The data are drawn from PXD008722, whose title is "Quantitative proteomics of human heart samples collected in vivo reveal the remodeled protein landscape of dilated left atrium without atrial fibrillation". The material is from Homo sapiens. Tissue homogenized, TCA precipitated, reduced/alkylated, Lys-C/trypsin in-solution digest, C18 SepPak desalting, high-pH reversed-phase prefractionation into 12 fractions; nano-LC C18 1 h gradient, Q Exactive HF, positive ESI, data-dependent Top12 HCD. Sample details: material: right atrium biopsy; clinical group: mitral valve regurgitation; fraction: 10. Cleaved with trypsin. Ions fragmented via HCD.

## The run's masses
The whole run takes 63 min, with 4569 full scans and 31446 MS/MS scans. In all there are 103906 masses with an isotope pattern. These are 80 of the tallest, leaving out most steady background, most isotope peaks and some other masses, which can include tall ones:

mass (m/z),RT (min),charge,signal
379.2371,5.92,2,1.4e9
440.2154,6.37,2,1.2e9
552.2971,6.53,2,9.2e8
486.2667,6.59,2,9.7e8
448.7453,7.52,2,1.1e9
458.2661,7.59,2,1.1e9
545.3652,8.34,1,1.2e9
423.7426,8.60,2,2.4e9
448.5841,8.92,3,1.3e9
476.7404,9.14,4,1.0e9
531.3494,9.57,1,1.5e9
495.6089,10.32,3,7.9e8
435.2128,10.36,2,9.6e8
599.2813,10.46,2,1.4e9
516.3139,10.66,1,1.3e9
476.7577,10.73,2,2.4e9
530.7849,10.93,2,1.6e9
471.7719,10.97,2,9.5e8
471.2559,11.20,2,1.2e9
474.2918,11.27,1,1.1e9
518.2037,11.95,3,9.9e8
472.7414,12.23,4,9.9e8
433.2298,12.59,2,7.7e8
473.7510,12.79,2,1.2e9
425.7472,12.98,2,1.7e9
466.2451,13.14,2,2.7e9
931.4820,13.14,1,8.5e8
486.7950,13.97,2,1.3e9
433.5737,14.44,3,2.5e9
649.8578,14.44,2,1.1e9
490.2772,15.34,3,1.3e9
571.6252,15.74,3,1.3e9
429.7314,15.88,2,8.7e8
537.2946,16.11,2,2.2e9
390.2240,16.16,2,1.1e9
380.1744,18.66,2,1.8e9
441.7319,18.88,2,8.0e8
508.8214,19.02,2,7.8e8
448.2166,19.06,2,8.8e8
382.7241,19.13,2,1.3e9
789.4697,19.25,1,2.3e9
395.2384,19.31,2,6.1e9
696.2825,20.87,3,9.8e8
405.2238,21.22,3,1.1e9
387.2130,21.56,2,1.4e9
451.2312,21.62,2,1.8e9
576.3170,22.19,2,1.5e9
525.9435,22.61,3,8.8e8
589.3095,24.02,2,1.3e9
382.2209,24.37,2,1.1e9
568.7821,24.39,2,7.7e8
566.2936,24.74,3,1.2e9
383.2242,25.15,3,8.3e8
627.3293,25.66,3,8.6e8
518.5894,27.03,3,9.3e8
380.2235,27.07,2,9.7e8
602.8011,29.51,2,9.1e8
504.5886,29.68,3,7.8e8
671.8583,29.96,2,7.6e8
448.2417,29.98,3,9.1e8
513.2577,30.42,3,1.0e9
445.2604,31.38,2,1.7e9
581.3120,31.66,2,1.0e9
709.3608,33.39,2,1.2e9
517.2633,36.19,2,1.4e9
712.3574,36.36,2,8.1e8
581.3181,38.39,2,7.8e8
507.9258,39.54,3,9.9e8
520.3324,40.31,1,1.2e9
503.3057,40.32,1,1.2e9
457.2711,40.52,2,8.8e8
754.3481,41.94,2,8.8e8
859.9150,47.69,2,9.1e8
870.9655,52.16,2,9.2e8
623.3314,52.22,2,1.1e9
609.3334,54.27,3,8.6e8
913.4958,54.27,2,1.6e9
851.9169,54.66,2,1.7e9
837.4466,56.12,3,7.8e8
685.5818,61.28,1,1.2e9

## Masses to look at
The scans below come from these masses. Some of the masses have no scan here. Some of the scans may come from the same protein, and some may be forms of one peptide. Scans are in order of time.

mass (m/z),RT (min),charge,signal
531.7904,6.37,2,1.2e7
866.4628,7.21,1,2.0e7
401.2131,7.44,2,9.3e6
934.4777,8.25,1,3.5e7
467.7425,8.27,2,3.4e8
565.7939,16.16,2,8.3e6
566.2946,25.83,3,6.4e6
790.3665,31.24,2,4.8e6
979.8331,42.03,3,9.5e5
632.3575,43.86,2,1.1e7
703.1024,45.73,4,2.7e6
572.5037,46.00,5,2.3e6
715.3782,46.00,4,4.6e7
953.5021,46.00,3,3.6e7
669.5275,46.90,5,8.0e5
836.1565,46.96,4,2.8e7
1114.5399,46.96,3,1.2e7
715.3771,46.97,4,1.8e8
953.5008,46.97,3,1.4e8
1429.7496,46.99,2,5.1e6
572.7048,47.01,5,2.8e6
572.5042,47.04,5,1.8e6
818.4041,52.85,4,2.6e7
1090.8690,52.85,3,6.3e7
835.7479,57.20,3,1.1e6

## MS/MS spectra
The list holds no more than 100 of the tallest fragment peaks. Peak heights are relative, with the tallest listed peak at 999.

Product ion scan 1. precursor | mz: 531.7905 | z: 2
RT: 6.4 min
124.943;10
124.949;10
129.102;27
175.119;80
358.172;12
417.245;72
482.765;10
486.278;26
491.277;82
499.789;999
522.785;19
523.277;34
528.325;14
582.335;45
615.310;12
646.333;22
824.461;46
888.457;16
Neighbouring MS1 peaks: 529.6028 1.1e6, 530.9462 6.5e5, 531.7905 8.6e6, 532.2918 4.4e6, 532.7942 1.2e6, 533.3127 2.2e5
Peptide: KVRM[Oxidation]DLER
Estimated confidence: 0.90
From: Myosin-6 (MYH6, P13533) (or a close relative)
Assignments:
y1: 175.119
y3: 417.245
b5: 646.333
b7: 888.457
y5-CH4SO: 615.310
b5-CH4SO: 582.335
b7-CH4SO: 824.461
precursor-CH4SO++: 499.789
precursor-H2O++: 522.785
precursor-NH3++: 523.277

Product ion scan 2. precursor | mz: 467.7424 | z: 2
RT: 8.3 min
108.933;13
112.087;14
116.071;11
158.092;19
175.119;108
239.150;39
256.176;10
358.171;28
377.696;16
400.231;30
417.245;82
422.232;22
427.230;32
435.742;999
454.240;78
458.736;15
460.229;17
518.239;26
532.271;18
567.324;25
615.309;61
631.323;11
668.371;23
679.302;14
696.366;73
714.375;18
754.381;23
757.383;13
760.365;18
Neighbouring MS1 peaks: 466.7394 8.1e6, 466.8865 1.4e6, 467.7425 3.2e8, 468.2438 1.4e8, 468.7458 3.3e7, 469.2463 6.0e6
Compared with scan 1, the neutral mass is about 128.10 Da lighter. Shared peaks include that scan's y1 and y3. Moved by the same mass: scan 1's b5 to 518.239 (b4 here), b7 to 760.365 (b6 here).
Peptide: VRM[Oxidation]DLER
Estimated confidence: 0.99
From: Myosin-6 (MYH6, P13533) (or a close relative)
Assignments:
y1: 175.119
y3: 417.245
y4: 532.271
y5: 679.302
b2: 256.176
b4: 518.239
b5: 631.323
b6: 760.365
y1-NH3: 158.092
y5-CH4SO: 615.309
b2-NH3: 239.150
b4-CH4SO: 454.240
b5-CH4SO: 567.324
b6-CH4SO: 696.366
precursor-CH4SO++: 435.742
precursor-H2O++: 458.736
Imm-R-NH3: 112.087

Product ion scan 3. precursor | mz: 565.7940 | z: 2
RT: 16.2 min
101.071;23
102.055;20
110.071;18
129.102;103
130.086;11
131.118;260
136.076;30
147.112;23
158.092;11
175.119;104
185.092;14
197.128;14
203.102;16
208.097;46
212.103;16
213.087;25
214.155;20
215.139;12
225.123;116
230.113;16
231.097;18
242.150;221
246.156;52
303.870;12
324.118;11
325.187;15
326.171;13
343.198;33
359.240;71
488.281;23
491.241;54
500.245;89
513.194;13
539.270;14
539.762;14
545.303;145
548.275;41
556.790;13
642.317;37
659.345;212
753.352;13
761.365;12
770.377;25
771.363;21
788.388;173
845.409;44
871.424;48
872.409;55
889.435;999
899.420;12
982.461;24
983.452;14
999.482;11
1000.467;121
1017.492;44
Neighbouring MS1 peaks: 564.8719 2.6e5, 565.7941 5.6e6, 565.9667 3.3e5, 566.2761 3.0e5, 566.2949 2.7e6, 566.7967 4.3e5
Peptide: LQTENGELAR
Estimated confidence: 0.99
From: Myosin-6 (MYH6, P13533)
Assignments:
y1: 175.119
y2: 246.156
y3: 359.240
y4: 488.281
y5: 545.303
y6: 659.345
y7: 788.388
y8: 889.435
y9: 1017.492
b2: 242.150
b3: 343.198
y1-NH3: 158.092
y6-NH3: 642.317
y7-H2O: 770.377
y7-NH3: 771.363
y8-H2O: 871.424
y8-NH3: 872.409
y9-H2O: 999.482
y9-NH3: 1000.467
y9-H2O++: 500.245
b2-NH3: 225.123
b3-H2O: 325.187
b3-NH3: 326.171
a2: 214.155
precursor-H2O++: 556.790
internal-TE-CO: 203.102
internal-QT-H2O: 212.103
internal-TE-H2O: 213.087
internal-QT: 230.113
internal-TE: 231.097
Imm-Q: 101.071
Imm-E: 102.055

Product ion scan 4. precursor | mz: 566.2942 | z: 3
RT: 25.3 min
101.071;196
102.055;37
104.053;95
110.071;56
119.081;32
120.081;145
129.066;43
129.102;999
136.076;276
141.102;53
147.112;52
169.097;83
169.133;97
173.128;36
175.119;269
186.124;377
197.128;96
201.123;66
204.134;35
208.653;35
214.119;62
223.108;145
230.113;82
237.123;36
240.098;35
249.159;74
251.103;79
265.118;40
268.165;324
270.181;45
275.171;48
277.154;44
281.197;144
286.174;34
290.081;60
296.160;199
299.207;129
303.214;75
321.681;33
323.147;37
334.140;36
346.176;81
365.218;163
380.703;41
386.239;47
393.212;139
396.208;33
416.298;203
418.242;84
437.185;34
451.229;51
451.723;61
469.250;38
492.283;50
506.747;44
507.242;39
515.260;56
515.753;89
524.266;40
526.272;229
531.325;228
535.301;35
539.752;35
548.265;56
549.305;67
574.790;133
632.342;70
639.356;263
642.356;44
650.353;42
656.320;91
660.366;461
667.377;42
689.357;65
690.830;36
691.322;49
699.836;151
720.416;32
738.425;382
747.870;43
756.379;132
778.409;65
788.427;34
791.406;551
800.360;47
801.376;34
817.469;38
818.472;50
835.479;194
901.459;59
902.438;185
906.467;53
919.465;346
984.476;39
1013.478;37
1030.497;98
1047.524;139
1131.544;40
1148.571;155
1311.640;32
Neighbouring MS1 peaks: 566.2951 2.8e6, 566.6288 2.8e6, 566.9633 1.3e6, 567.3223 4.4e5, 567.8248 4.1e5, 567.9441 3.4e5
Peptide: GKLSYTQQMEDLKR
Estimated confidence: 0.99
From: Myosin-6 (MYH6, P13533)
Assignments:
y1: 175.119
y2: 303.214
y3: 416.298
y3++: 208.653
y4: 531.325
y5: 660.366
y6: 791.406
y6++: 396.208
y7: 919.465
y8: 1047.524
y8++: 524.266
y9: 1148.571
y9++: 574.790
y10: 1311.640
y10++: 656.320
y11++: 699.836
y12++: 756.379
b2: 186.124
b3: 299.207
b4: 386.239
b5: 549.305
b6: 650.353
b7: 778.409
b8: 906.467
y5-H2O: 642.356
y5-H2O++: 321.681
y7-H2O: 901.459
y7-NH3: 902.438
y7-H2O++: 451.229
y7-NH3++: 451.723
y8-NH3: 1030.497
y8-H2O++: 515.260
y8-NH3++: 515.753
y9-NH3: 1131.544
y11-H2O++: 690.830
y11-NH3++: 691.322
y12-NH3++: 747.870
b2-NH3: 169.097
b3-H2O: 281.197
b3-H2O++: 141.102
b6-H2O: 632.342
b7-H2O++: 380.703
internal-LS-CO: 173.128
internal-LS: 201.123
internal-SY-CO: 223.108
internal-TQ: 230.113
internal-YT-CO: 237.123
internal-SY: 251.103
internal-YT: 265.118
internal-KLSY: 492.283
Imm-Q: 101.071
Imm-E: 102.055
Imm-M: 104.053
Imm-Y: 136.076

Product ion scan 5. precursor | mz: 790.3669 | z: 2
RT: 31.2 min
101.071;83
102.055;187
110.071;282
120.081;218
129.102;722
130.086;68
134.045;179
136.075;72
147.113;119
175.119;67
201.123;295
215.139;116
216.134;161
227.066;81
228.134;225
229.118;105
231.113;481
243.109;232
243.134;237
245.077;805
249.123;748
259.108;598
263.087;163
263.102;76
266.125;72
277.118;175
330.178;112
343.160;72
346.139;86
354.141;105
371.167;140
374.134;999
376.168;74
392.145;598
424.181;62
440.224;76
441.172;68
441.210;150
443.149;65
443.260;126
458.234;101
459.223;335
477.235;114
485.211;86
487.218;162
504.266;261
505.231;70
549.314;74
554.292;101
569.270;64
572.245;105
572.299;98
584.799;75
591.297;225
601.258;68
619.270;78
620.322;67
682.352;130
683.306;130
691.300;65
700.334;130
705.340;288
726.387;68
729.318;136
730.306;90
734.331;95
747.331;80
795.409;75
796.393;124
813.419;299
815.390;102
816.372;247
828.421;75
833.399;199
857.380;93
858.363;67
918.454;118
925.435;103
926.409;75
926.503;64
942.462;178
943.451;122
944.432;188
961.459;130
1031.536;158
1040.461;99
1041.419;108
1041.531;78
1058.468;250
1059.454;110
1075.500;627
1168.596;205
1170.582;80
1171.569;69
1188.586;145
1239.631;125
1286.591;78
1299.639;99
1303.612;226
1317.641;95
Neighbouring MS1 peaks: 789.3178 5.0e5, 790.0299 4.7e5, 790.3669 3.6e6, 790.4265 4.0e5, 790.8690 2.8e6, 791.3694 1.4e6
Peptide: EFDINQQNSKIED
Estimated confidence: 0.99
From: Myosin-6 (MYH6, P13533)
Assignments:
y1: 134.045
y2: 263.087
y3: 376.168
y4: 504.266
y5: 591.297
y6: 705.340
y7: 833.399
y8: 961.459
y9: 1075.500
y10: 1188.586
y11: 1303.612
b2: 277.118
b3: 392.145
b4: 505.231
b5: 619.270
b6: 747.331
b11: 1317.641
y2-H2O: 245.077
y7-H2O: 815.390
y7-NH3: 816.372
y8-H2O: 943.451
y8-NH3: 944.432
y10-H2O: 1170.582
y11-NH3: 1286.591
b2-H2O: 259.108
b3-H2O: 374.134
b4-H2O: 487.218
b5-H2O: 601.258
b6-H2O: 729.318
b6-NH3: 730.306
b7-H2O: 857.380
b7-NH3: 858.363
b11-H2O: 1299.639
a1: 102.055
a2: 249.123
a4: 477.235
internal-DI-CO: 201.123
internal-IE-CO: 215.139
internal-SK: 216.134
internal-IN: 228.134
internal-DI: 229.118
internal-NQ: 243.109
internal-IE: 243.134
internal-FD: 263.102
internal-NSK: 330.178
internal-DIN: 343.160
internal-NQQ: 371.167
internal-NSKI: 443.260
internal-QNSK: 458.234
internal-NQQN: 485.211
Imm-Q: 101.071
Imm-F: 120.081

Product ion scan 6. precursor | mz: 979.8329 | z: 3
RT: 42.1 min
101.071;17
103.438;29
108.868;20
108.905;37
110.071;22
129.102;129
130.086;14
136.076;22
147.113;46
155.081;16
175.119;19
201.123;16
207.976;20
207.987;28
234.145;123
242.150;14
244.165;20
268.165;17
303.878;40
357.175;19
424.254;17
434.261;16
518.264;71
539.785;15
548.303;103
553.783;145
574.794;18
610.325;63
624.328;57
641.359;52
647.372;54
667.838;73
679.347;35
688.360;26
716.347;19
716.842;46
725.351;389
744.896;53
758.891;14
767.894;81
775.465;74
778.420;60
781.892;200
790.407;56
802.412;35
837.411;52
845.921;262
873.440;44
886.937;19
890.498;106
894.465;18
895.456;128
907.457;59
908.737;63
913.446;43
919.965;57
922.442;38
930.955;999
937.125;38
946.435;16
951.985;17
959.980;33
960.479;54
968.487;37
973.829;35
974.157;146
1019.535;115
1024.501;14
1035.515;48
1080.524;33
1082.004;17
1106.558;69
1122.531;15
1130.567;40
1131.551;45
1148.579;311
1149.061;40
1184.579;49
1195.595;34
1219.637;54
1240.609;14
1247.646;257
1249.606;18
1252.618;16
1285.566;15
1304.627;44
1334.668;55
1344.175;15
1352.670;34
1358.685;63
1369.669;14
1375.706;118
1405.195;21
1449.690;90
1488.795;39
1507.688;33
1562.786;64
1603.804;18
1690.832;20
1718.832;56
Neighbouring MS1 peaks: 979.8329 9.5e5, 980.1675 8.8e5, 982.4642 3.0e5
Peptide: KALQEAHQ[Deamidated]QALDDLQVEEDKVNSLSK
Estimated confidence: 0.85
Next best: KALQEAHQQ[Deamidated]ALDDLQVEEDKVNSLSK (confidence 0.15)
The site of the modification is ambiguous.
From: Myosin-6 (MYH6, P13533)
Assignments for the first candidate:
y1: 147.113
y2: 234.145
y4: 434.261
y5: 548.303
y6: 647.372
y7: 775.465
y8: 890.498
y9: 1019.535
y10: 1148.579
y10++: 574.794
y11: 1247.646
y11++: 624.328
y12: 1375.706
y12++: 688.360
y13: 1488.795
y13++: 744.896
y14: 1603.804
y14++: 802.412
y15: 1718.832
y17++: 951.985
y19++: 1080.524
y20++: 1149.061
y21++: 1184.579
y24++: 1369.669
y25++: 1405.195
b6: 641.359
b7: 778.420
b8: 907.457
b9: 1035.515
b9++: 518.264
b10: 1106.558
b10++: 553.783
b11: 1219.637
b11++: 610.325
b12: 1334.668
b12++: 667.838
b13: 1449.690
b13++: 725.351
b14: 1562.786
b14++: 781.892
b15: 1690.832
b15++: 845.921
b16++: 895.456
b17++: 959.980
b18++: 1024.501
b19++: 1082.004
b21++: 1195.595
b22++: 1252.618
b24++: 1352.670
y1-H2O: 129.102
y1-NH3: 130.086
y10-H2O: 1130.567
y10-NH3: 1131.551
y12-NH3: 1358.685
y12-H2O++: 679.347
y23-NH3++: 1304.627
b4-NH3: 424.254
b13-H2O++: 716.347
b13-NH3++: 716.842
b15-NH3++: 837.411
b16-NH3++: 886.937
b24-NH3++: 1344.175
precursor-H2O+++: 973.829
precursor-NH3+++: 974.157
internal-SL: 201.123
internal-LQ: 242.150
internal-DLQ: 357.175
Imm-Q: 101.071
Imm-H: 110.071
b17++ iso1: 960.479

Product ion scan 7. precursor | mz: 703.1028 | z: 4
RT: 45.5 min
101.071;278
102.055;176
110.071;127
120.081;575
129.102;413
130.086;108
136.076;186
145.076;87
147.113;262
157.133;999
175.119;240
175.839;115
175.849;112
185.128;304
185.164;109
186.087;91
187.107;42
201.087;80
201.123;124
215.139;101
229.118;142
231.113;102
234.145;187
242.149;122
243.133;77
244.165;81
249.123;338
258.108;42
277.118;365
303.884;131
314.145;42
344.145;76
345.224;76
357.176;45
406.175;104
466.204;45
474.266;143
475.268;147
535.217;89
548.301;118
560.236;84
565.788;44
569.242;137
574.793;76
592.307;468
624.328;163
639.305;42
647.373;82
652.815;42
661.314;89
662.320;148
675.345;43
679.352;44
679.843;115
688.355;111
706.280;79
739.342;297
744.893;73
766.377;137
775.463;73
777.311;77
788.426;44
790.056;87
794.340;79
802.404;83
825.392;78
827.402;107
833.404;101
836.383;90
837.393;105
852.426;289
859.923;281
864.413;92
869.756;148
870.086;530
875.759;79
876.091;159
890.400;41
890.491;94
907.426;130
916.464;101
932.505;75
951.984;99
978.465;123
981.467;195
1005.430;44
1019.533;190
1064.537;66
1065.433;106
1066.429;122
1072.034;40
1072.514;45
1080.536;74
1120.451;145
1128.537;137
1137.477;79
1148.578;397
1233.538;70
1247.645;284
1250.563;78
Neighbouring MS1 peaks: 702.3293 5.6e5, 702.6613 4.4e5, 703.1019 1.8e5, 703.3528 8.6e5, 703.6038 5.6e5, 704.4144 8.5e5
Peptide: ALQEAHQ[Deamidated]QALDDLQVEEDKVNSLSK
Estimated confidence: 0.45
Next best: ALQEAHQQ[Deamidated]ALDDLQVEEDKVNSLSK (confidence 0.45); ALQ[Deamidated]EAHQQALDDLQVEEDKVNSLSK (confidence 0.10)
The site of the modification is ambiguous.
From: Myosin-6 (MYH6, P13533)
Assignments for the first candidate:
y1: 147.113
y2: 234.145
y5: 548.301
y6: 647.373
y7: 775.463
y8: 890.491
y9: 1019.533
y10: 1148.578
y10++: 574.793
y11: 1247.645
y11++: 624.328
y12++: 688.355
y13++: 744.893
y14++: 802.404
y15++: 859.923
y16++: 916.464
y17++: 951.984
y19++: 1080.536
y20+++: 766.377
y21+++: 790.056
y23+++: 875.759
b2: 185.128
b8: 907.426
b9: 978.465
y1-H2O: 129.102
y1-NH3: 130.086
y10-H2O++: 565.788
y12-H2O++: 679.352
y12-NH3++: 679.843
y19-NH3++: 1072.034
b8-NH3: 890.400
a2: 157.133
internal-LDD: 344.145
internal-DLQ: 357.176
internal-QEAH: 466.204
Imm-Q: 101.071
Imm-E: 102.055
Imm-H: 110.071
y23+++ iso1: 876.091

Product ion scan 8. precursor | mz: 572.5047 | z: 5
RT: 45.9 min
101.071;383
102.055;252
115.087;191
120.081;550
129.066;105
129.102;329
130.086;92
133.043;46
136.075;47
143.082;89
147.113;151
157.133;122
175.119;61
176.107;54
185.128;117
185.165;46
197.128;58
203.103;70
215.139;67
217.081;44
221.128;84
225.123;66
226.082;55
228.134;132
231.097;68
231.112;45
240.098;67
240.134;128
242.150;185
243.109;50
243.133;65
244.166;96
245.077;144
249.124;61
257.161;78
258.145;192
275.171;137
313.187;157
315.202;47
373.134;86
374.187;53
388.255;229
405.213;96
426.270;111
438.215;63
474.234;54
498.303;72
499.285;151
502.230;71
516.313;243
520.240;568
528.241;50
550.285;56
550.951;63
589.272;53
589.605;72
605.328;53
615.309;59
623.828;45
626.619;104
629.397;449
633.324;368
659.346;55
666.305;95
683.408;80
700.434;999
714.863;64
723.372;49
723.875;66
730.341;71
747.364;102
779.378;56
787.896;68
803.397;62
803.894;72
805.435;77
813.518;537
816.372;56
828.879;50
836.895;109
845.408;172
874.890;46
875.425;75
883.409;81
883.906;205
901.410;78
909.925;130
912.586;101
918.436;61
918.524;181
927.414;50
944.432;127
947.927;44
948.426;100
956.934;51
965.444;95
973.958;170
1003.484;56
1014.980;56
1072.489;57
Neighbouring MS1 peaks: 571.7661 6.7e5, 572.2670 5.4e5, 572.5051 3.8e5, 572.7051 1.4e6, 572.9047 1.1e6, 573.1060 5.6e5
Peptide: KEFDINQQNSKIEDEQVLALQLQK
Estimated confidence: 0.99
From: Myosin-6 (MYH6, P13533)
Assignments:
y1: 147.113
y2: 275.171
y3: 388.255
y4: 516.313
y5: 629.397
y5++: 315.202
y6: 700.434
y7: 813.518
y8: 912.586
b2: 258.145
b3: 405.213
b4: 520.240
b5: 633.324
b6: 747.364
b6++: 374.187
b7: 875.425
b7++: 438.215
b8: 1003.484
b12++: 723.372
b13++: 787.896
b14++: 845.408
b15++: 909.925
b16++: 973.958
y1-H2O: 129.102
y1-NH3: 130.086
y2-H2O: 257.161
y4-H2O: 498.303
y4-NH3: 499.285
y6-NH3: 683.408
b2-H2O: 240.134
b4-H2O: 502.230
b5-H2O: 615.309
b6-NH3: 730.341
b12-NH3++: 714.863
b13-NH3++: 779.378
b14-NH3++: 836.895
b15-NH3++: 901.410
b16-NH3++: 965.444
b17-NH3++: 1014.980
a5: 605.328
internal-LA-CO: 157.133
internal-LA: 185.128
internal-IE-CO: 215.139
internal-ED-CO: 217.081
internal-IE-H2O: 225.123
internal-IN: 228.134
internal-LQ: 242.150
internal-NQ: 243.109
internal-IE: 243.133
internal-ED: 245.077
internal-ALQ: 313.187
internal-DEQ: 373.134
internal-LALQ: 426.270
Imm-Q: 101.071
Imm-E: 102.055
Imm-F: 120.081
b12++ iso1: 723.875

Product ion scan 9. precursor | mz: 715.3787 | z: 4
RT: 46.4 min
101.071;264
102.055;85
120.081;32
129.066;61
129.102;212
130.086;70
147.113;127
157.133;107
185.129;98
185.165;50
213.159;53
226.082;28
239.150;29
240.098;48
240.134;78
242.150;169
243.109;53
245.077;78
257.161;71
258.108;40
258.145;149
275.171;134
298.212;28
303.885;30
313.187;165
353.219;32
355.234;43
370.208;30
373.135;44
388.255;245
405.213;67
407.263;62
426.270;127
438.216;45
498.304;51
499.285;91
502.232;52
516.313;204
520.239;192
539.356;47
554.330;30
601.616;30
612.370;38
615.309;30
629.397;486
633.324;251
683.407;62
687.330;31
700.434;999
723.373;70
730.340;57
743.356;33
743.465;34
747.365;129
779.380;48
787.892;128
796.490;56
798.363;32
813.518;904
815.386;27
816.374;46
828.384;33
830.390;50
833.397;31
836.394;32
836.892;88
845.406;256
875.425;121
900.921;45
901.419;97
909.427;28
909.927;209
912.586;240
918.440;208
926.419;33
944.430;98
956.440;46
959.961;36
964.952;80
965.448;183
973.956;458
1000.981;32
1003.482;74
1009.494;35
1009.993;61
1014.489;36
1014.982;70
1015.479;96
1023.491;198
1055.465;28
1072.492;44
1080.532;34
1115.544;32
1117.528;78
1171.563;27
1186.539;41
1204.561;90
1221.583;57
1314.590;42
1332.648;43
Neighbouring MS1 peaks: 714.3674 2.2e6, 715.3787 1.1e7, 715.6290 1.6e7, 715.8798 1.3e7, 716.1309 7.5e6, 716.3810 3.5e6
Same neutral mass as scan 8, at another charge and at about the same time. Recurring here: scan 8's y1, y2, y3, y4, y5, y6, y7 and y8.
Peptide: KEFDINQQNSKIEDEQVLALQLQK
Estimated confidence: 0.99
From: Myosin-6 (MYH6, P13533)
Assignments:
y1: 147.113
y2: 275.171
y3: 388.255
y4: 516.313
y5: 629.397
y6: 700.434
y7: 813.518
y7++: 407.263
y8: 912.586
b2: 258.145
b3: 405.213
b4: 520.239
b5: 633.324
b6: 747.365
b7: 875.425
b7++: 438.216
b8: 1003.482
b9: 1117.528
b10: 1204.561
b11: 1332.648
b12++: 723.373
b13++: 787.892
b14++: 845.406
b15++: 909.927
b16++: 973.956
b17++: 1023.491
b19++: 1115.544
y1-H2O: 129.102
y1-NH3: 130.086
y2-H2O: 257.161
y4-H2O: 498.304
y4-NH3: 499.285
y5-NH3: 612.370
y6-NH3: 683.407
y7-NH3: 796.490
b2-H2O: 240.134
b4-H2O: 502.232
b5-H2O: 615.309
b6-NH3: 730.340
b10-H2O: 1186.539
b13-NH3++: 779.380
b14-H2O++: 836.394
b14-NH3++: 836.892
b15-H2O++: 900.921
b15-NH3++: 901.419
b16-H2O++: 964.952
b16-NH3++: 965.448
b17-H2O++: 1014.489
b17-NH3++: 1014.982
internal-LA-CO: 157.133
internal-LA: 185.129
internal-VL-CO: 185.165
internal-VL: 213.159
internal-EQ-H2O: 240.098
internal-LQ: 242.150
internal-NQ: 243.109
internal-ED: 245.077
internal-EQ: 258.108
internal-LAL: 298.212
internal-ALQ: 313.187
internal-LQL: 355.234
internal-QLQ: 370.208
internal-DEQ: 373.135
internal-LALQ: 426.270
Imm-Q: 101.071
Imm-E: 102.055
Imm-F: 120.081
b17-NH3++ iso1: 1015.479

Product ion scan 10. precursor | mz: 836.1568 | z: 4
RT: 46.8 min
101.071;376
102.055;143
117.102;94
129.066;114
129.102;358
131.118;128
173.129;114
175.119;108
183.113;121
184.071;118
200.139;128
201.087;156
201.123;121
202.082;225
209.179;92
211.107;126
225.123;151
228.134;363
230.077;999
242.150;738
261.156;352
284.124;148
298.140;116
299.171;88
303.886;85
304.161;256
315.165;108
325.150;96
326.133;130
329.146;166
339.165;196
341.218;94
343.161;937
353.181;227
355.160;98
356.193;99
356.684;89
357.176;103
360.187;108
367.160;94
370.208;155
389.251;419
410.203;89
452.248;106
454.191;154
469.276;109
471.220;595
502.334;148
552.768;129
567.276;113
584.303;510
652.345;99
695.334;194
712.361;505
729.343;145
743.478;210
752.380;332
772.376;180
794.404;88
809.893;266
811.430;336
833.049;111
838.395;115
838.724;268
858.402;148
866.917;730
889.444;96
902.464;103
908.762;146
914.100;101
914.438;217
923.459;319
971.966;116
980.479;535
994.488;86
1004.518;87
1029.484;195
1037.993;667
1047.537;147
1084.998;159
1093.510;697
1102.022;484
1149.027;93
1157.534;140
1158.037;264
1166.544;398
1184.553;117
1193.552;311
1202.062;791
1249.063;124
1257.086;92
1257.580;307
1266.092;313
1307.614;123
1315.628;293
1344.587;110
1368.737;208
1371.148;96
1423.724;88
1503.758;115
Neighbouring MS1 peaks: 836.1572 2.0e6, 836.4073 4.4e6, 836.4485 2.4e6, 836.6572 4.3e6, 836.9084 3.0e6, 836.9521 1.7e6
Peptide: NDLQLQVQAEQDNLNDAEERC[Carbamidomethyl]DQLIKNK
Estimated confidence: 0.99
From: Myosin-6 (MYH6, P13533)
Assignments:
y2: 261.156
y3: 389.251
y4: 502.334
y6: 743.478
y10++: 652.345
y12: 1503.758
y12++: 752.380
y13++: 809.893
y14++: 866.917
y15++: 923.459
y16++: 980.479
y17++: 1037.993
y18++: 1102.022
y19++: 1166.544
y20++: 1202.062
y21++: 1266.092
y22++: 1315.628
b2: 230.077
b3: 343.161
b4: 471.220
b5: 584.303
b6: 712.361
b7: 811.430
y1-H2O: 129.102
y14-NH3++: 858.402
y16-NH3++: 971.966
y17-NH3++: 1029.484
y18-NH3++: 1093.510
y19-H2O++: 1157.534
y19-NH3++: 1158.037
y20-NH3++: 1193.552
y21-H2O++: 1257.086
y21-NH3++: 1257.580
y23-NH3++: 1371.148
b3-H2O: 325.150
b3-NH3: 326.133
b4-NH3: 454.191
b5-NH3: 567.276
b6-NH3: 695.334
b7-NH3: 794.404
a2: 202.082
a3: 315.165
internal-QV-CO: 200.139
internal-AE: 201.087
internal-QV: 228.134
internal-LQ: 242.150
internal-VQA: 299.171
internal-QAE: 329.146
internal-LQV: 341.218
internal-QVQ: 356.193
internal-DLQ: 357.176
internal-QLQ: 370.208
internal-QLQV: 469.276
Imm-Q: 101.071
Imm-E: 102.055

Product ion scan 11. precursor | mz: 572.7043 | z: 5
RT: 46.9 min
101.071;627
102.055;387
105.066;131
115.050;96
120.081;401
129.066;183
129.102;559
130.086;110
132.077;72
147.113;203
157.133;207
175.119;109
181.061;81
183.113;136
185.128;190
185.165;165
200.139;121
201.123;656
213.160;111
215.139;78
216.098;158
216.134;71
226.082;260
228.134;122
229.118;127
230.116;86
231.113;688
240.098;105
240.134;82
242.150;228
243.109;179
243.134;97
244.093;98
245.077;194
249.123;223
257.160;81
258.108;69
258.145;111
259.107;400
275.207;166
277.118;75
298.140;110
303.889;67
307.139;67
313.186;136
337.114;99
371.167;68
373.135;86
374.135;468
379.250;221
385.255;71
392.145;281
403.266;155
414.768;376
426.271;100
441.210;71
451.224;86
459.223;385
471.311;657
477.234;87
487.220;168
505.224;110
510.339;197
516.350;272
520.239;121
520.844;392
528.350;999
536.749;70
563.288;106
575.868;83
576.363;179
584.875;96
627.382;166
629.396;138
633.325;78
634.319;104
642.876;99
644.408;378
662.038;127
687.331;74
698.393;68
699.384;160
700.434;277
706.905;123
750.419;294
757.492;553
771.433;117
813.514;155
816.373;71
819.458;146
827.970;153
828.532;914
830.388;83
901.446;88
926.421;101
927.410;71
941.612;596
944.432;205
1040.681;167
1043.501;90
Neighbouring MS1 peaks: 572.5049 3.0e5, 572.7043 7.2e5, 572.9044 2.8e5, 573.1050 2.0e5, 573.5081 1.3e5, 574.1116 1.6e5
Peptide: EFDINQQNSKIEDEQVLALQLQKK as its M+1 isotope
Estimated confidence: 0.95
From: Myosin-6 (MYH6, P13533)
Assignments:
y1: 147.113
y2: 275.207
y3: 403.266
y4: 516.350
y5: 644.408
y6: 757.492
y6++: 379.250
y7: 828.532
y7++: 414.768
y8: 941.612
y8++: 471.311
y9: 1040.681
y9++: 520.844
y10++: 584.875
y12++: 706.905
y13++: 771.433
y14++: 827.970
y17+++: 662.038
b2: 277.118
b3: 392.145
b4: 505.224
y1-H2O: 129.102
y1-NH3: 130.086
y3-H2O: 385.255
y5-NH3: 627.382
y10-NH3++: 576.363
y12-NH3++: 698.393
y14-NH3++: 819.458
b2-H2O: 259.107
b3-H2O: 374.135
b4-H2O: 487.220
a1: 102.055
a2: 249.123
a4: 477.234
internal-LA-CO: 157.133
internal-LA: 185.128
internal-VL-CO: 185.165
internal-IN-CO: 200.139
internal-DI-CO: 201.123
internal-VL: 213.160
internal-IE-CO: 215.139
internal-SK: 216.134
internal-IN: 228.134
internal-DI: 229.118
internal-EQ-H2O: 240.098
internal-LQ: 242.150
internal-NQ: 243.109
internal-IE: 243.134
internal-ED: 245.077
internal-QK: 257.160
internal-EQ: 258.108
internal-ALQ: 313.186
internal-NQQ: 371.167
internal-DEQ: 373.135
internal-LALQ: 426.271
Imm-Q: 101.071
Imm-F: 120.081

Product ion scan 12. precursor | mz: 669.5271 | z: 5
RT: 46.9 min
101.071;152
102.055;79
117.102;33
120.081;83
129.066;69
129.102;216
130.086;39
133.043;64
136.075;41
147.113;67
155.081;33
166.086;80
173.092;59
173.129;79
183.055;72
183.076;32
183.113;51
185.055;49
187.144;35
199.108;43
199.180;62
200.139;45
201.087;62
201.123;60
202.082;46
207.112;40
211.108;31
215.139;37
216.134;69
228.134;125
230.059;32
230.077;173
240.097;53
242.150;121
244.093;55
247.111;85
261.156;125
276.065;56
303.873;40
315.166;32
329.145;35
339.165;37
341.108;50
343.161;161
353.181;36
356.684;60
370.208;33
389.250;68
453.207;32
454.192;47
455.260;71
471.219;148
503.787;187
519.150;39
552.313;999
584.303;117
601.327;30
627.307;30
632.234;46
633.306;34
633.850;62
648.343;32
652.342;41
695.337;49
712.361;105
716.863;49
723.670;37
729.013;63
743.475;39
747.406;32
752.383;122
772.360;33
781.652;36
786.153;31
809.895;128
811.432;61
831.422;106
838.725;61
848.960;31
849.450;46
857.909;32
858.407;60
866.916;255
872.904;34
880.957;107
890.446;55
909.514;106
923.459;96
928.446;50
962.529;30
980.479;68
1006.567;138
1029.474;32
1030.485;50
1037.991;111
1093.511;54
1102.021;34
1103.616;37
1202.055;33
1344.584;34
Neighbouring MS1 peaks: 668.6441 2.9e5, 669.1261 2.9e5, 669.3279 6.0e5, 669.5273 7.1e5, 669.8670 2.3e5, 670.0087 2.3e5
Peptide: NDLQLQVQAEQDNLNDAEERC[Carbamidomethyl]DQLIKNK as its M+2 isotope
Estimated confidence: 0.98
From: Myosin-6 (MYH6, P13533)
Assignments:
y1: 147.113
y2: 261.156
y3: 389.250
y6: 743.475
y10++: 652.342
y11++: 716.863
y12++: 752.383
y13++: 809.895
y14++: 866.916
y15++: 923.459
y16++: 980.479
y17++: 1037.991
y18++: 1102.021
y20++: 1202.055
b2: 230.077
b3: 343.161
b4: 471.219
b5: 584.303
b6: 712.361
b7: 811.432
y1-H2O: 129.102
y1-NH3: 130.086
y14-H2O++: 857.909
y14-NH3++: 858.407
y17-NH3++: 1029.474
y18-NH3++: 1093.511
b4-H2O: 453.207
b4-NH3: 454.192
b6-NH3: 695.337
a2: 202.082
a3: 315.166
internal-QAE: 329.145
internal-QLQ: 370.208
Imm-Q: 101.071
Imm-E: 102.055
Imm-C(cam): 133.043

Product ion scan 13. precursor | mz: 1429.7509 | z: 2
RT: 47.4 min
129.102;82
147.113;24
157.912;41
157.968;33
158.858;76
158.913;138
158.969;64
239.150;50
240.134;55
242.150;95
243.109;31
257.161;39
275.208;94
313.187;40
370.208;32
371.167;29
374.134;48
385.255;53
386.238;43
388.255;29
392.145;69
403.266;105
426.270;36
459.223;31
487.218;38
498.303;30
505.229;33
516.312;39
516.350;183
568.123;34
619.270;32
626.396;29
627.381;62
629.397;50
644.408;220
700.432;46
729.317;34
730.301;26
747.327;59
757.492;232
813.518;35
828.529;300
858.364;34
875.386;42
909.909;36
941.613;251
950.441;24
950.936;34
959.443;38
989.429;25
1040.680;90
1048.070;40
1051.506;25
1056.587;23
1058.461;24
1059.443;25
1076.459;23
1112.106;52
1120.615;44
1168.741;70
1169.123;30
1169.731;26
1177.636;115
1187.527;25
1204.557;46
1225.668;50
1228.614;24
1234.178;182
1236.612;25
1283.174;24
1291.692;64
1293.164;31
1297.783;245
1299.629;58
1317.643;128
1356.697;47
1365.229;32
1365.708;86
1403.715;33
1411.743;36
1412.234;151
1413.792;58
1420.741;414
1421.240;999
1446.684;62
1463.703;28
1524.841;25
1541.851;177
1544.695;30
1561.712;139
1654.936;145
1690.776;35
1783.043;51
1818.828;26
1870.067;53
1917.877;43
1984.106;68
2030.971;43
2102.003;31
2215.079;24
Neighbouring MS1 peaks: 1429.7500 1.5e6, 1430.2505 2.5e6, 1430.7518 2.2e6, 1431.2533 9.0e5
Compared with scan 5, this peptide measures about 1278.77 Da heavier. The peaks in common include that scan's b3, b4, b5, b6 and b11. Moved by the same mass: that scan's y2 to 1541.851 (y13 here), y3 to 1654.936 (y14 here), y4 to 1783.043 (y15 here), y5 to 1870.067 (y16 here), y6 to 1984.106 (y17 here).
Peptide: EFDINQQNSKIEDEQVLALQLQKK
Estimated confidence: 0.99
From: Myosin-6 (MYH6, P13533)
Assignments:
y1: 147.113
y2: 275.208
y3: 403.266
y4: 516.350
y5: 644.408
y6: 757.492
y7: 828.529
y8: 941.613
y9: 1040.680
y10: 1168.741
y11: 1297.783
y13: 1541.851
y14: 1654.936
y15: 1783.043
y16: 1870.067
y17: 1984.106
y18++: 1056.587
y19++: 1120.615
y20++: 1177.636
y21++: 1234.178
y22++: 1291.692
y23++: 1365.229
b3: 392.145
b4: 505.229
b5: 619.270
b6: 747.327
b7: 875.386
b8: 989.429
b9: 1076.459
b10: 1204.557
b11: 1317.643
b12: 1446.684
b13: 1561.712
b15: 1818.828
b15++: 909.909
b16: 1917.877
b16++: 959.443
b17: 2030.971
b18: 2102.003
b18++: 1051.506
b19: 2215.079
b21++: 1228.614
b23++: 1356.697
y1-H2O: 129.102
y3-H2O: 385.255
y3-NH3: 386.238
y5-NH3: 627.381
y18-NH3++: 1048.070
y19-NH3++: 1112.106
y20-NH3++: 1169.123
y21-NH3++: 1225.668
y22-NH3++: 1283.174
b3-H2O: 374.134
b4-H2O: 487.218
b6-H2O: 729.317
b6-NH3: 730.301
b7-NH3: 858.364
b9-H2O: 1058.461
b9-NH3: 1059.443
b10-NH3: 1187.527
b11-H2O: 1299.629
b13-NH3: 1544.695
b16-H2O++: 950.441
b16-NH3++: 950.936
precursor-H2O++: 1420.741
precursor-NH3++: 1421.240
internal-LQ: 242.150
internal-NQ: 243.109
internal-QK: 257.161
internal-ALQ: 313.187
internal-QLQ: 370.208
internal-NQQ: 371.167
internal-LALQ: 426.270
internal-QLQK: 498.303

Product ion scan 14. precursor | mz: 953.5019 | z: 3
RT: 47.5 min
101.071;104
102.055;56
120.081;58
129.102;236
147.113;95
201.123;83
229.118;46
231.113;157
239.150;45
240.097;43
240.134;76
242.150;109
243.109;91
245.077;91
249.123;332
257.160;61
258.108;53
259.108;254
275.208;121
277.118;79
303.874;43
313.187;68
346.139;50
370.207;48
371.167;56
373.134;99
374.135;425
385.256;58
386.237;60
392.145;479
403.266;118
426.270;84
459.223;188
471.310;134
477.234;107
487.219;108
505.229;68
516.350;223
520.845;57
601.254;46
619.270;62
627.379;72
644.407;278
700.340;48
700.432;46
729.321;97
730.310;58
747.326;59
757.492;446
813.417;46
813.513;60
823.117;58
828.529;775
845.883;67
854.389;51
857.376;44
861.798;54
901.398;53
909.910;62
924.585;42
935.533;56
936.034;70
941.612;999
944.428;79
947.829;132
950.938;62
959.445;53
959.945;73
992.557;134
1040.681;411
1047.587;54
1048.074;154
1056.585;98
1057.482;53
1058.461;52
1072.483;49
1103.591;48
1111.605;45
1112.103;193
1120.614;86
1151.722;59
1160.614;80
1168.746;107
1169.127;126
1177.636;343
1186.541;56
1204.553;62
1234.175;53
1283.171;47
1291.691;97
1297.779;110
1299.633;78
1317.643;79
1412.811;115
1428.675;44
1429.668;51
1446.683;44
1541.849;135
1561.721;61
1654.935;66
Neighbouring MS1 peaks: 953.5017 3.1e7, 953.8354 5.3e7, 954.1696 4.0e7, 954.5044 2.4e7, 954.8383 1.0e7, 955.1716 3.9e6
Same neutral mass as scan 13, at another charge and at about the same time. The peaks in common include that scan's y11, y13, y14, y18++, y19++, y20++, y21++ and y22++.
Peptide: EFDINQQNSKIEDEQVLALQLQKK
Estimated confidence: 0.99
From: Myosin-6 (MYH6, P13533)
Assignments:
y1: 147.113
y2: 275.208
y3: 403.266
y4: 516.350
y5: 644.407
y6: 757.492
y7: 828.529
y8: 941.612
y8++: 471.310
y9: 1040.681
y9++: 520.845
y10: 1168.746
y11: 1297.779
y12: 1412.811
y13: 1541.849
y14: 1654.935
y16++: 935.533
y17++: 992.557
y18++: 1056.585
y19++: 1120.614
y20++: 1177.636
y21++: 1234.175
y21+++: 823.117
y22++: 1291.691
b2: 277.118
b3: 392.145
b4: 505.229
b5: 619.270
b6: 747.326
b10: 1204.553
b11: 1317.643
b12: 1446.683
b13: 1561.721
b14++: 845.883
b15++: 909.910
b16++: 959.445
y1-H2O: 129.102
y3-H2O: 385.256
y3-NH3: 386.237
y5-NH3: 627.379
y8-NH3: 924.585
y10-NH3: 1151.722
y18-H2O++: 1047.587
y18-NH3++: 1048.074
y19-H2O++: 1111.605
y19-NH3++: 1112.103
y20-NH3++: 1169.127
y22-NH3++: 1283.171
b2-H2O: 259.108
b3-H2O: 374.135
b4-H2O: 487.219
b6-H2O: 729.321
b6-NH3: 730.310
b7-H2O: 857.376
b9-H2O: 1058.461
b10-H2O: 1186.541
b11-H2O: 1299.633
b12-H2O: 1428.675
b12-NH3: 1429.668
b15-NH3++: 901.398
b16-NH3++: 950.938
a1: 102.055
a2: 249.123
a4: 477.234
precursor-NH3+++: 947.829
internal-DI-CO: 201.123
internal-DI: 229.118
internal-EQ-H2O: 240.097
internal-LQ: 242.150
internal-NQ: 243.109
internal-ED: 245.077
internal-QK: 257.160
internal-EQ: 258.108
internal-ALQ: 313.187
internal-QLQ: 370.207
internal-NQQ: 371.167
internal-DEQ: 373.134
internal-LALQ: 426.270
Imm-Q: 101.071
Imm-F: 120.081
y16++ iso1: 936.034
b16++ iso1: 959.945

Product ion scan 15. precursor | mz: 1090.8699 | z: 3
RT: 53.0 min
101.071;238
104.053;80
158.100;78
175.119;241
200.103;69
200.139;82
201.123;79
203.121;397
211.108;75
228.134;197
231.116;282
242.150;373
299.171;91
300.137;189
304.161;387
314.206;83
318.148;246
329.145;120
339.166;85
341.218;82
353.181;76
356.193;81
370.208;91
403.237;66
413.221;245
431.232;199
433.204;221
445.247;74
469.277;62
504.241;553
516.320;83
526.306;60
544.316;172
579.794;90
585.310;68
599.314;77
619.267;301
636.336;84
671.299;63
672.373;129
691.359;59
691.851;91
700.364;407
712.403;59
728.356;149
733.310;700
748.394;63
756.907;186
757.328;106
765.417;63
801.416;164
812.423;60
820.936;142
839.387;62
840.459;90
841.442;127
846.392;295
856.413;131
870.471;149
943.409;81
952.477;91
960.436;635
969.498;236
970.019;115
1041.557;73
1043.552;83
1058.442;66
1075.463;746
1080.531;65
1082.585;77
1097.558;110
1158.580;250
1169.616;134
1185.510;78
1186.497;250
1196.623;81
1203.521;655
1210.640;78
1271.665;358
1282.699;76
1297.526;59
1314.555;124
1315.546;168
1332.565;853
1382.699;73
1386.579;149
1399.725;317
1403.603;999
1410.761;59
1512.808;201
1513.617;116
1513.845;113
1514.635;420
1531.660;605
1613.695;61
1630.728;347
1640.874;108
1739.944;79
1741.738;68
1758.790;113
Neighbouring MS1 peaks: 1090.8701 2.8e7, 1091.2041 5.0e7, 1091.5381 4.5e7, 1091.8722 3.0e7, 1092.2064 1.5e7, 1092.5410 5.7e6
Peptide: MVSLLQEKNDLQLQVQAEQDNLNDAEER
Estimated confidence: 0.99
From: Myosin-6 (MYH6, P13533)
Assignments:
y1: 175.119
y2: 304.161
y3: 433.204
y4: 504.241
y5: 619.267
y6: 733.310
y7: 846.392
y8: 960.436
y9: 1075.463
y10: 1203.521
y11: 1332.565
y12: 1403.603
y13: 1531.660
y14: 1630.728
y15: 1758.790
b2: 231.116
b3: 318.148
b4: 431.232
b5: 544.316
b6: 672.373
b7: 801.416
b9: 1043.552
b10: 1158.580
b10++: 579.794
b11: 1271.665
b11++: 636.336
b12: 1399.725
b12++: 700.364
b13: 1512.808
b13++: 756.907
b14: 1640.874
b14++: 820.936
b15: 1739.944
b15++: 870.471
b17++: 970.019
y8-NH3: 943.409
y9-NH3: 1058.442
y10-H2O: 1185.510
y10-NH3: 1186.497
y11-H2O: 1314.555
y11-NH3: 1315.546
y12-NH3: 1386.579
y13-NH3: 1514.635
y13-H2O++: 757.328
y14-NH3: 1613.695
b3-H2O: 300.137
b4-H2O: 413.221
b5-H2O: 526.306
b12-NH3: 1382.699
b12-H2O++: 691.359
b12-NH3++: 691.851
b13-NH3++: 748.394
b14-NH3++: 812.423
a2: 203.121
a4: 403.237
a5: 516.320
internal-QA: 200.103
internal-QV-CO: 200.139
internal-SL: 201.123
internal-QV: 228.134
internal-LQ: 242.150
internal-VQA: 299.171
internal-SLL: 314.206
internal-QAE: 329.145
internal-LQV: 341.218
internal-QVQ: 356.193
internal-QLQ: 370.208
internal-QLQV: 469.277
Imm-Q: 101.071
Imm-M: 104.053

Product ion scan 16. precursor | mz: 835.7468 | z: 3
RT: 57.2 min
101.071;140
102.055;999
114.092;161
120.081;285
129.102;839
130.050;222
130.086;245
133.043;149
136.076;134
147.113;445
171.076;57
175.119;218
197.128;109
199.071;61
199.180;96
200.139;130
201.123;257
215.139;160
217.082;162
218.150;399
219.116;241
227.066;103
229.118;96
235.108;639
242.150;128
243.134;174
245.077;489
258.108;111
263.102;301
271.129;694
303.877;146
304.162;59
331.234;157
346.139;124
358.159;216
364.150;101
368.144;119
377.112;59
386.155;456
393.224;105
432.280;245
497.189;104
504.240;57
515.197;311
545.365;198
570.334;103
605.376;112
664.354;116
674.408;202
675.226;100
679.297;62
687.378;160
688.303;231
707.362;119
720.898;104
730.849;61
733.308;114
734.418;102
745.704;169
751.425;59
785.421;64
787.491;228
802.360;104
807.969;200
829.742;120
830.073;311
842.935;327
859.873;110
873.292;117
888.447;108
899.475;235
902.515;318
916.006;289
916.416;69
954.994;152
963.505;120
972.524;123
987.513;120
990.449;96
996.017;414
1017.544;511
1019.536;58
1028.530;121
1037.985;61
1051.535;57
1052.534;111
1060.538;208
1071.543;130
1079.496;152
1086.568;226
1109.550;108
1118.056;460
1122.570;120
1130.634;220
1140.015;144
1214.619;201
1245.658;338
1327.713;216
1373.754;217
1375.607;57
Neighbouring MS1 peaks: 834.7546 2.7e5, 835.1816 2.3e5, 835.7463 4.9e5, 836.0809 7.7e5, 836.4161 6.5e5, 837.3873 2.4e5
Peptide: [Formyl]-LEDEC[Carbamidomethyl]SELKKDIDDLELTLAK
Estimated confidence: 0.50
From: Myosin-6 (MYH6, P13533) (or a close relative), if the peptide is right
Assignments:
y1: 147.113
y2: 218.150
y3: 331.234
y4: 432.280
y5: 545.365
y6: 674.408
y7: 787.491
y8: 902.515
y9: 1017.544
y10: 1130.634
y11: 1245.658
y12: 1373.754
y12++: 687.378
y13++: 751.425
y14++: 807.969
y16++: 916.006
y17++: 996.017
y18++: 1060.538
y18+++: 707.362
y19++: 1118.056
y19+++: 745.704
b2: 271.129
b3: 386.155
b4: 515.197
b5: 675.226
b11: 1375.607
b11++: 688.303
b13++: 802.360
b14++: 859.873
b15++: 916.416
y1-H2O: 129.102
y1-NH3: 130.086
y2-H2O: 200.139
y2-NH3: 201.123
y17-NH3++: 987.513
y18-H2O++: 1051.535
y19-NH3++: 1109.550
b3-H2O: 368.144
b4-H2O: 497.189
b7-H2O: 873.292
b11-H2O++: 679.297
b18-NH3++: 1079.496
a1: 114.092
a2: 243.134
a3: 358.159
precursor-H2O+++: 829.742
precursor-NH3+++: 830.073
internal-LT-H2O: 197.128
internal-SE-H2O: 199.071
internal-LT: 215.139
internal-SE: 217.082
internal-ED-H2O: 227.066
internal-DI: 229.118
internal-ED: 245.077
internal-EC[Carbamidomethyl]S: 377.112
Imm-E: 102.055
Imm-C(cam): 133.043

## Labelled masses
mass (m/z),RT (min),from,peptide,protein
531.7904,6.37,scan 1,KVRM[Oxidation]DLER,MYH6 (or a close relative)
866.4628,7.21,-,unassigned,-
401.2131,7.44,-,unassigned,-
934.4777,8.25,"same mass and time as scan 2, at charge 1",VRM[Oxidation]DLER,MYH6 (or a close relative)
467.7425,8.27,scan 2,VRM[Oxidation]DLER,MYH6 (or a close relative)
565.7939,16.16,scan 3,LQTENGELAR,MYH6
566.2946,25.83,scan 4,GKLSYTQQMEDLKR,MYH6
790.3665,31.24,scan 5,EFDINQQNSKIED,MYH6
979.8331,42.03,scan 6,KALQEAHQ[Deamidated]QALDDLQVEEDKVNSLSK (site uncertain),MYH6
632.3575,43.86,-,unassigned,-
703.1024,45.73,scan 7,ALQEAHQ[Deamidated]QALDDLQVEEDKVNSLSK (site uncertain),MYH6
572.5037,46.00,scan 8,KEFDINQQNSKIEDEQVLALQLQK,MYH6
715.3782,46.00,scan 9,KEFDINQQNSKIEDEQVLALQLQK,MYH6
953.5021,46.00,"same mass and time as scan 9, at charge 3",KEFDINQQNSKIEDEQVLALQLQK,MYH6
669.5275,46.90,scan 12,NDLQLQVQAEQDNLNDAEERC[Carbamidomethyl]DQLIKNK as its M+2 isotope,MYH6
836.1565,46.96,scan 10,NDLQLQVQAEQDNLNDAEERC[Carbamidomethyl]DQLIKNK,MYH6
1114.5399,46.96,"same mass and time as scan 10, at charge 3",NDLQLQVQAEQDNLNDAEERC[Carbamidomethyl]DQLIKNK,MYH6
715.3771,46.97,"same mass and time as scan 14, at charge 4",EFDINQQNSKIEDEQVLALQLQKK,MYH6
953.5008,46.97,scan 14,EFDINQQNSKIEDEQVLALQLQKK,MYH6
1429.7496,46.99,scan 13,EFDINQQNSKIEDEQVLALQLQKK,MYH6
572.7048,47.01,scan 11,EFDINQQNSKIEDEQVLALQLQKK as its M+1 isotope,MYH6
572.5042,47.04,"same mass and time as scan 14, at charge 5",EFDINQQNSKIEDEQVLALQLQKK,MYH6
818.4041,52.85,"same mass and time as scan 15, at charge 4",MVSLLQEKNDLQLQVQAEQDNLNDAEER,MYH6
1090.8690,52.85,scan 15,MVSLLQEKNDLQLQVQAEQDNLNDAEER,MYH6
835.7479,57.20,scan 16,[Formyl]-LEDEC[Carbamidomethyl]SELKKDIDDLELTLAK (uncertain),"MYH6 (or a close relative), if the peptide is right"

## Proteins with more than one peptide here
- Scans 1, 2, 3, 4, 5, 6, 7, 8, 9, 10, 11, 12, 13, 14 and 15: 11 peptides of Myosin-6 (MYH6, P13533). These scans cover residues 879-914, 999-1024, 1045-1052, 1085-1109, 1282-1291 and 1306-1319 of its 1939 residues. 2 of the peptides could also come from a close relative. Scan 16 may belong here too.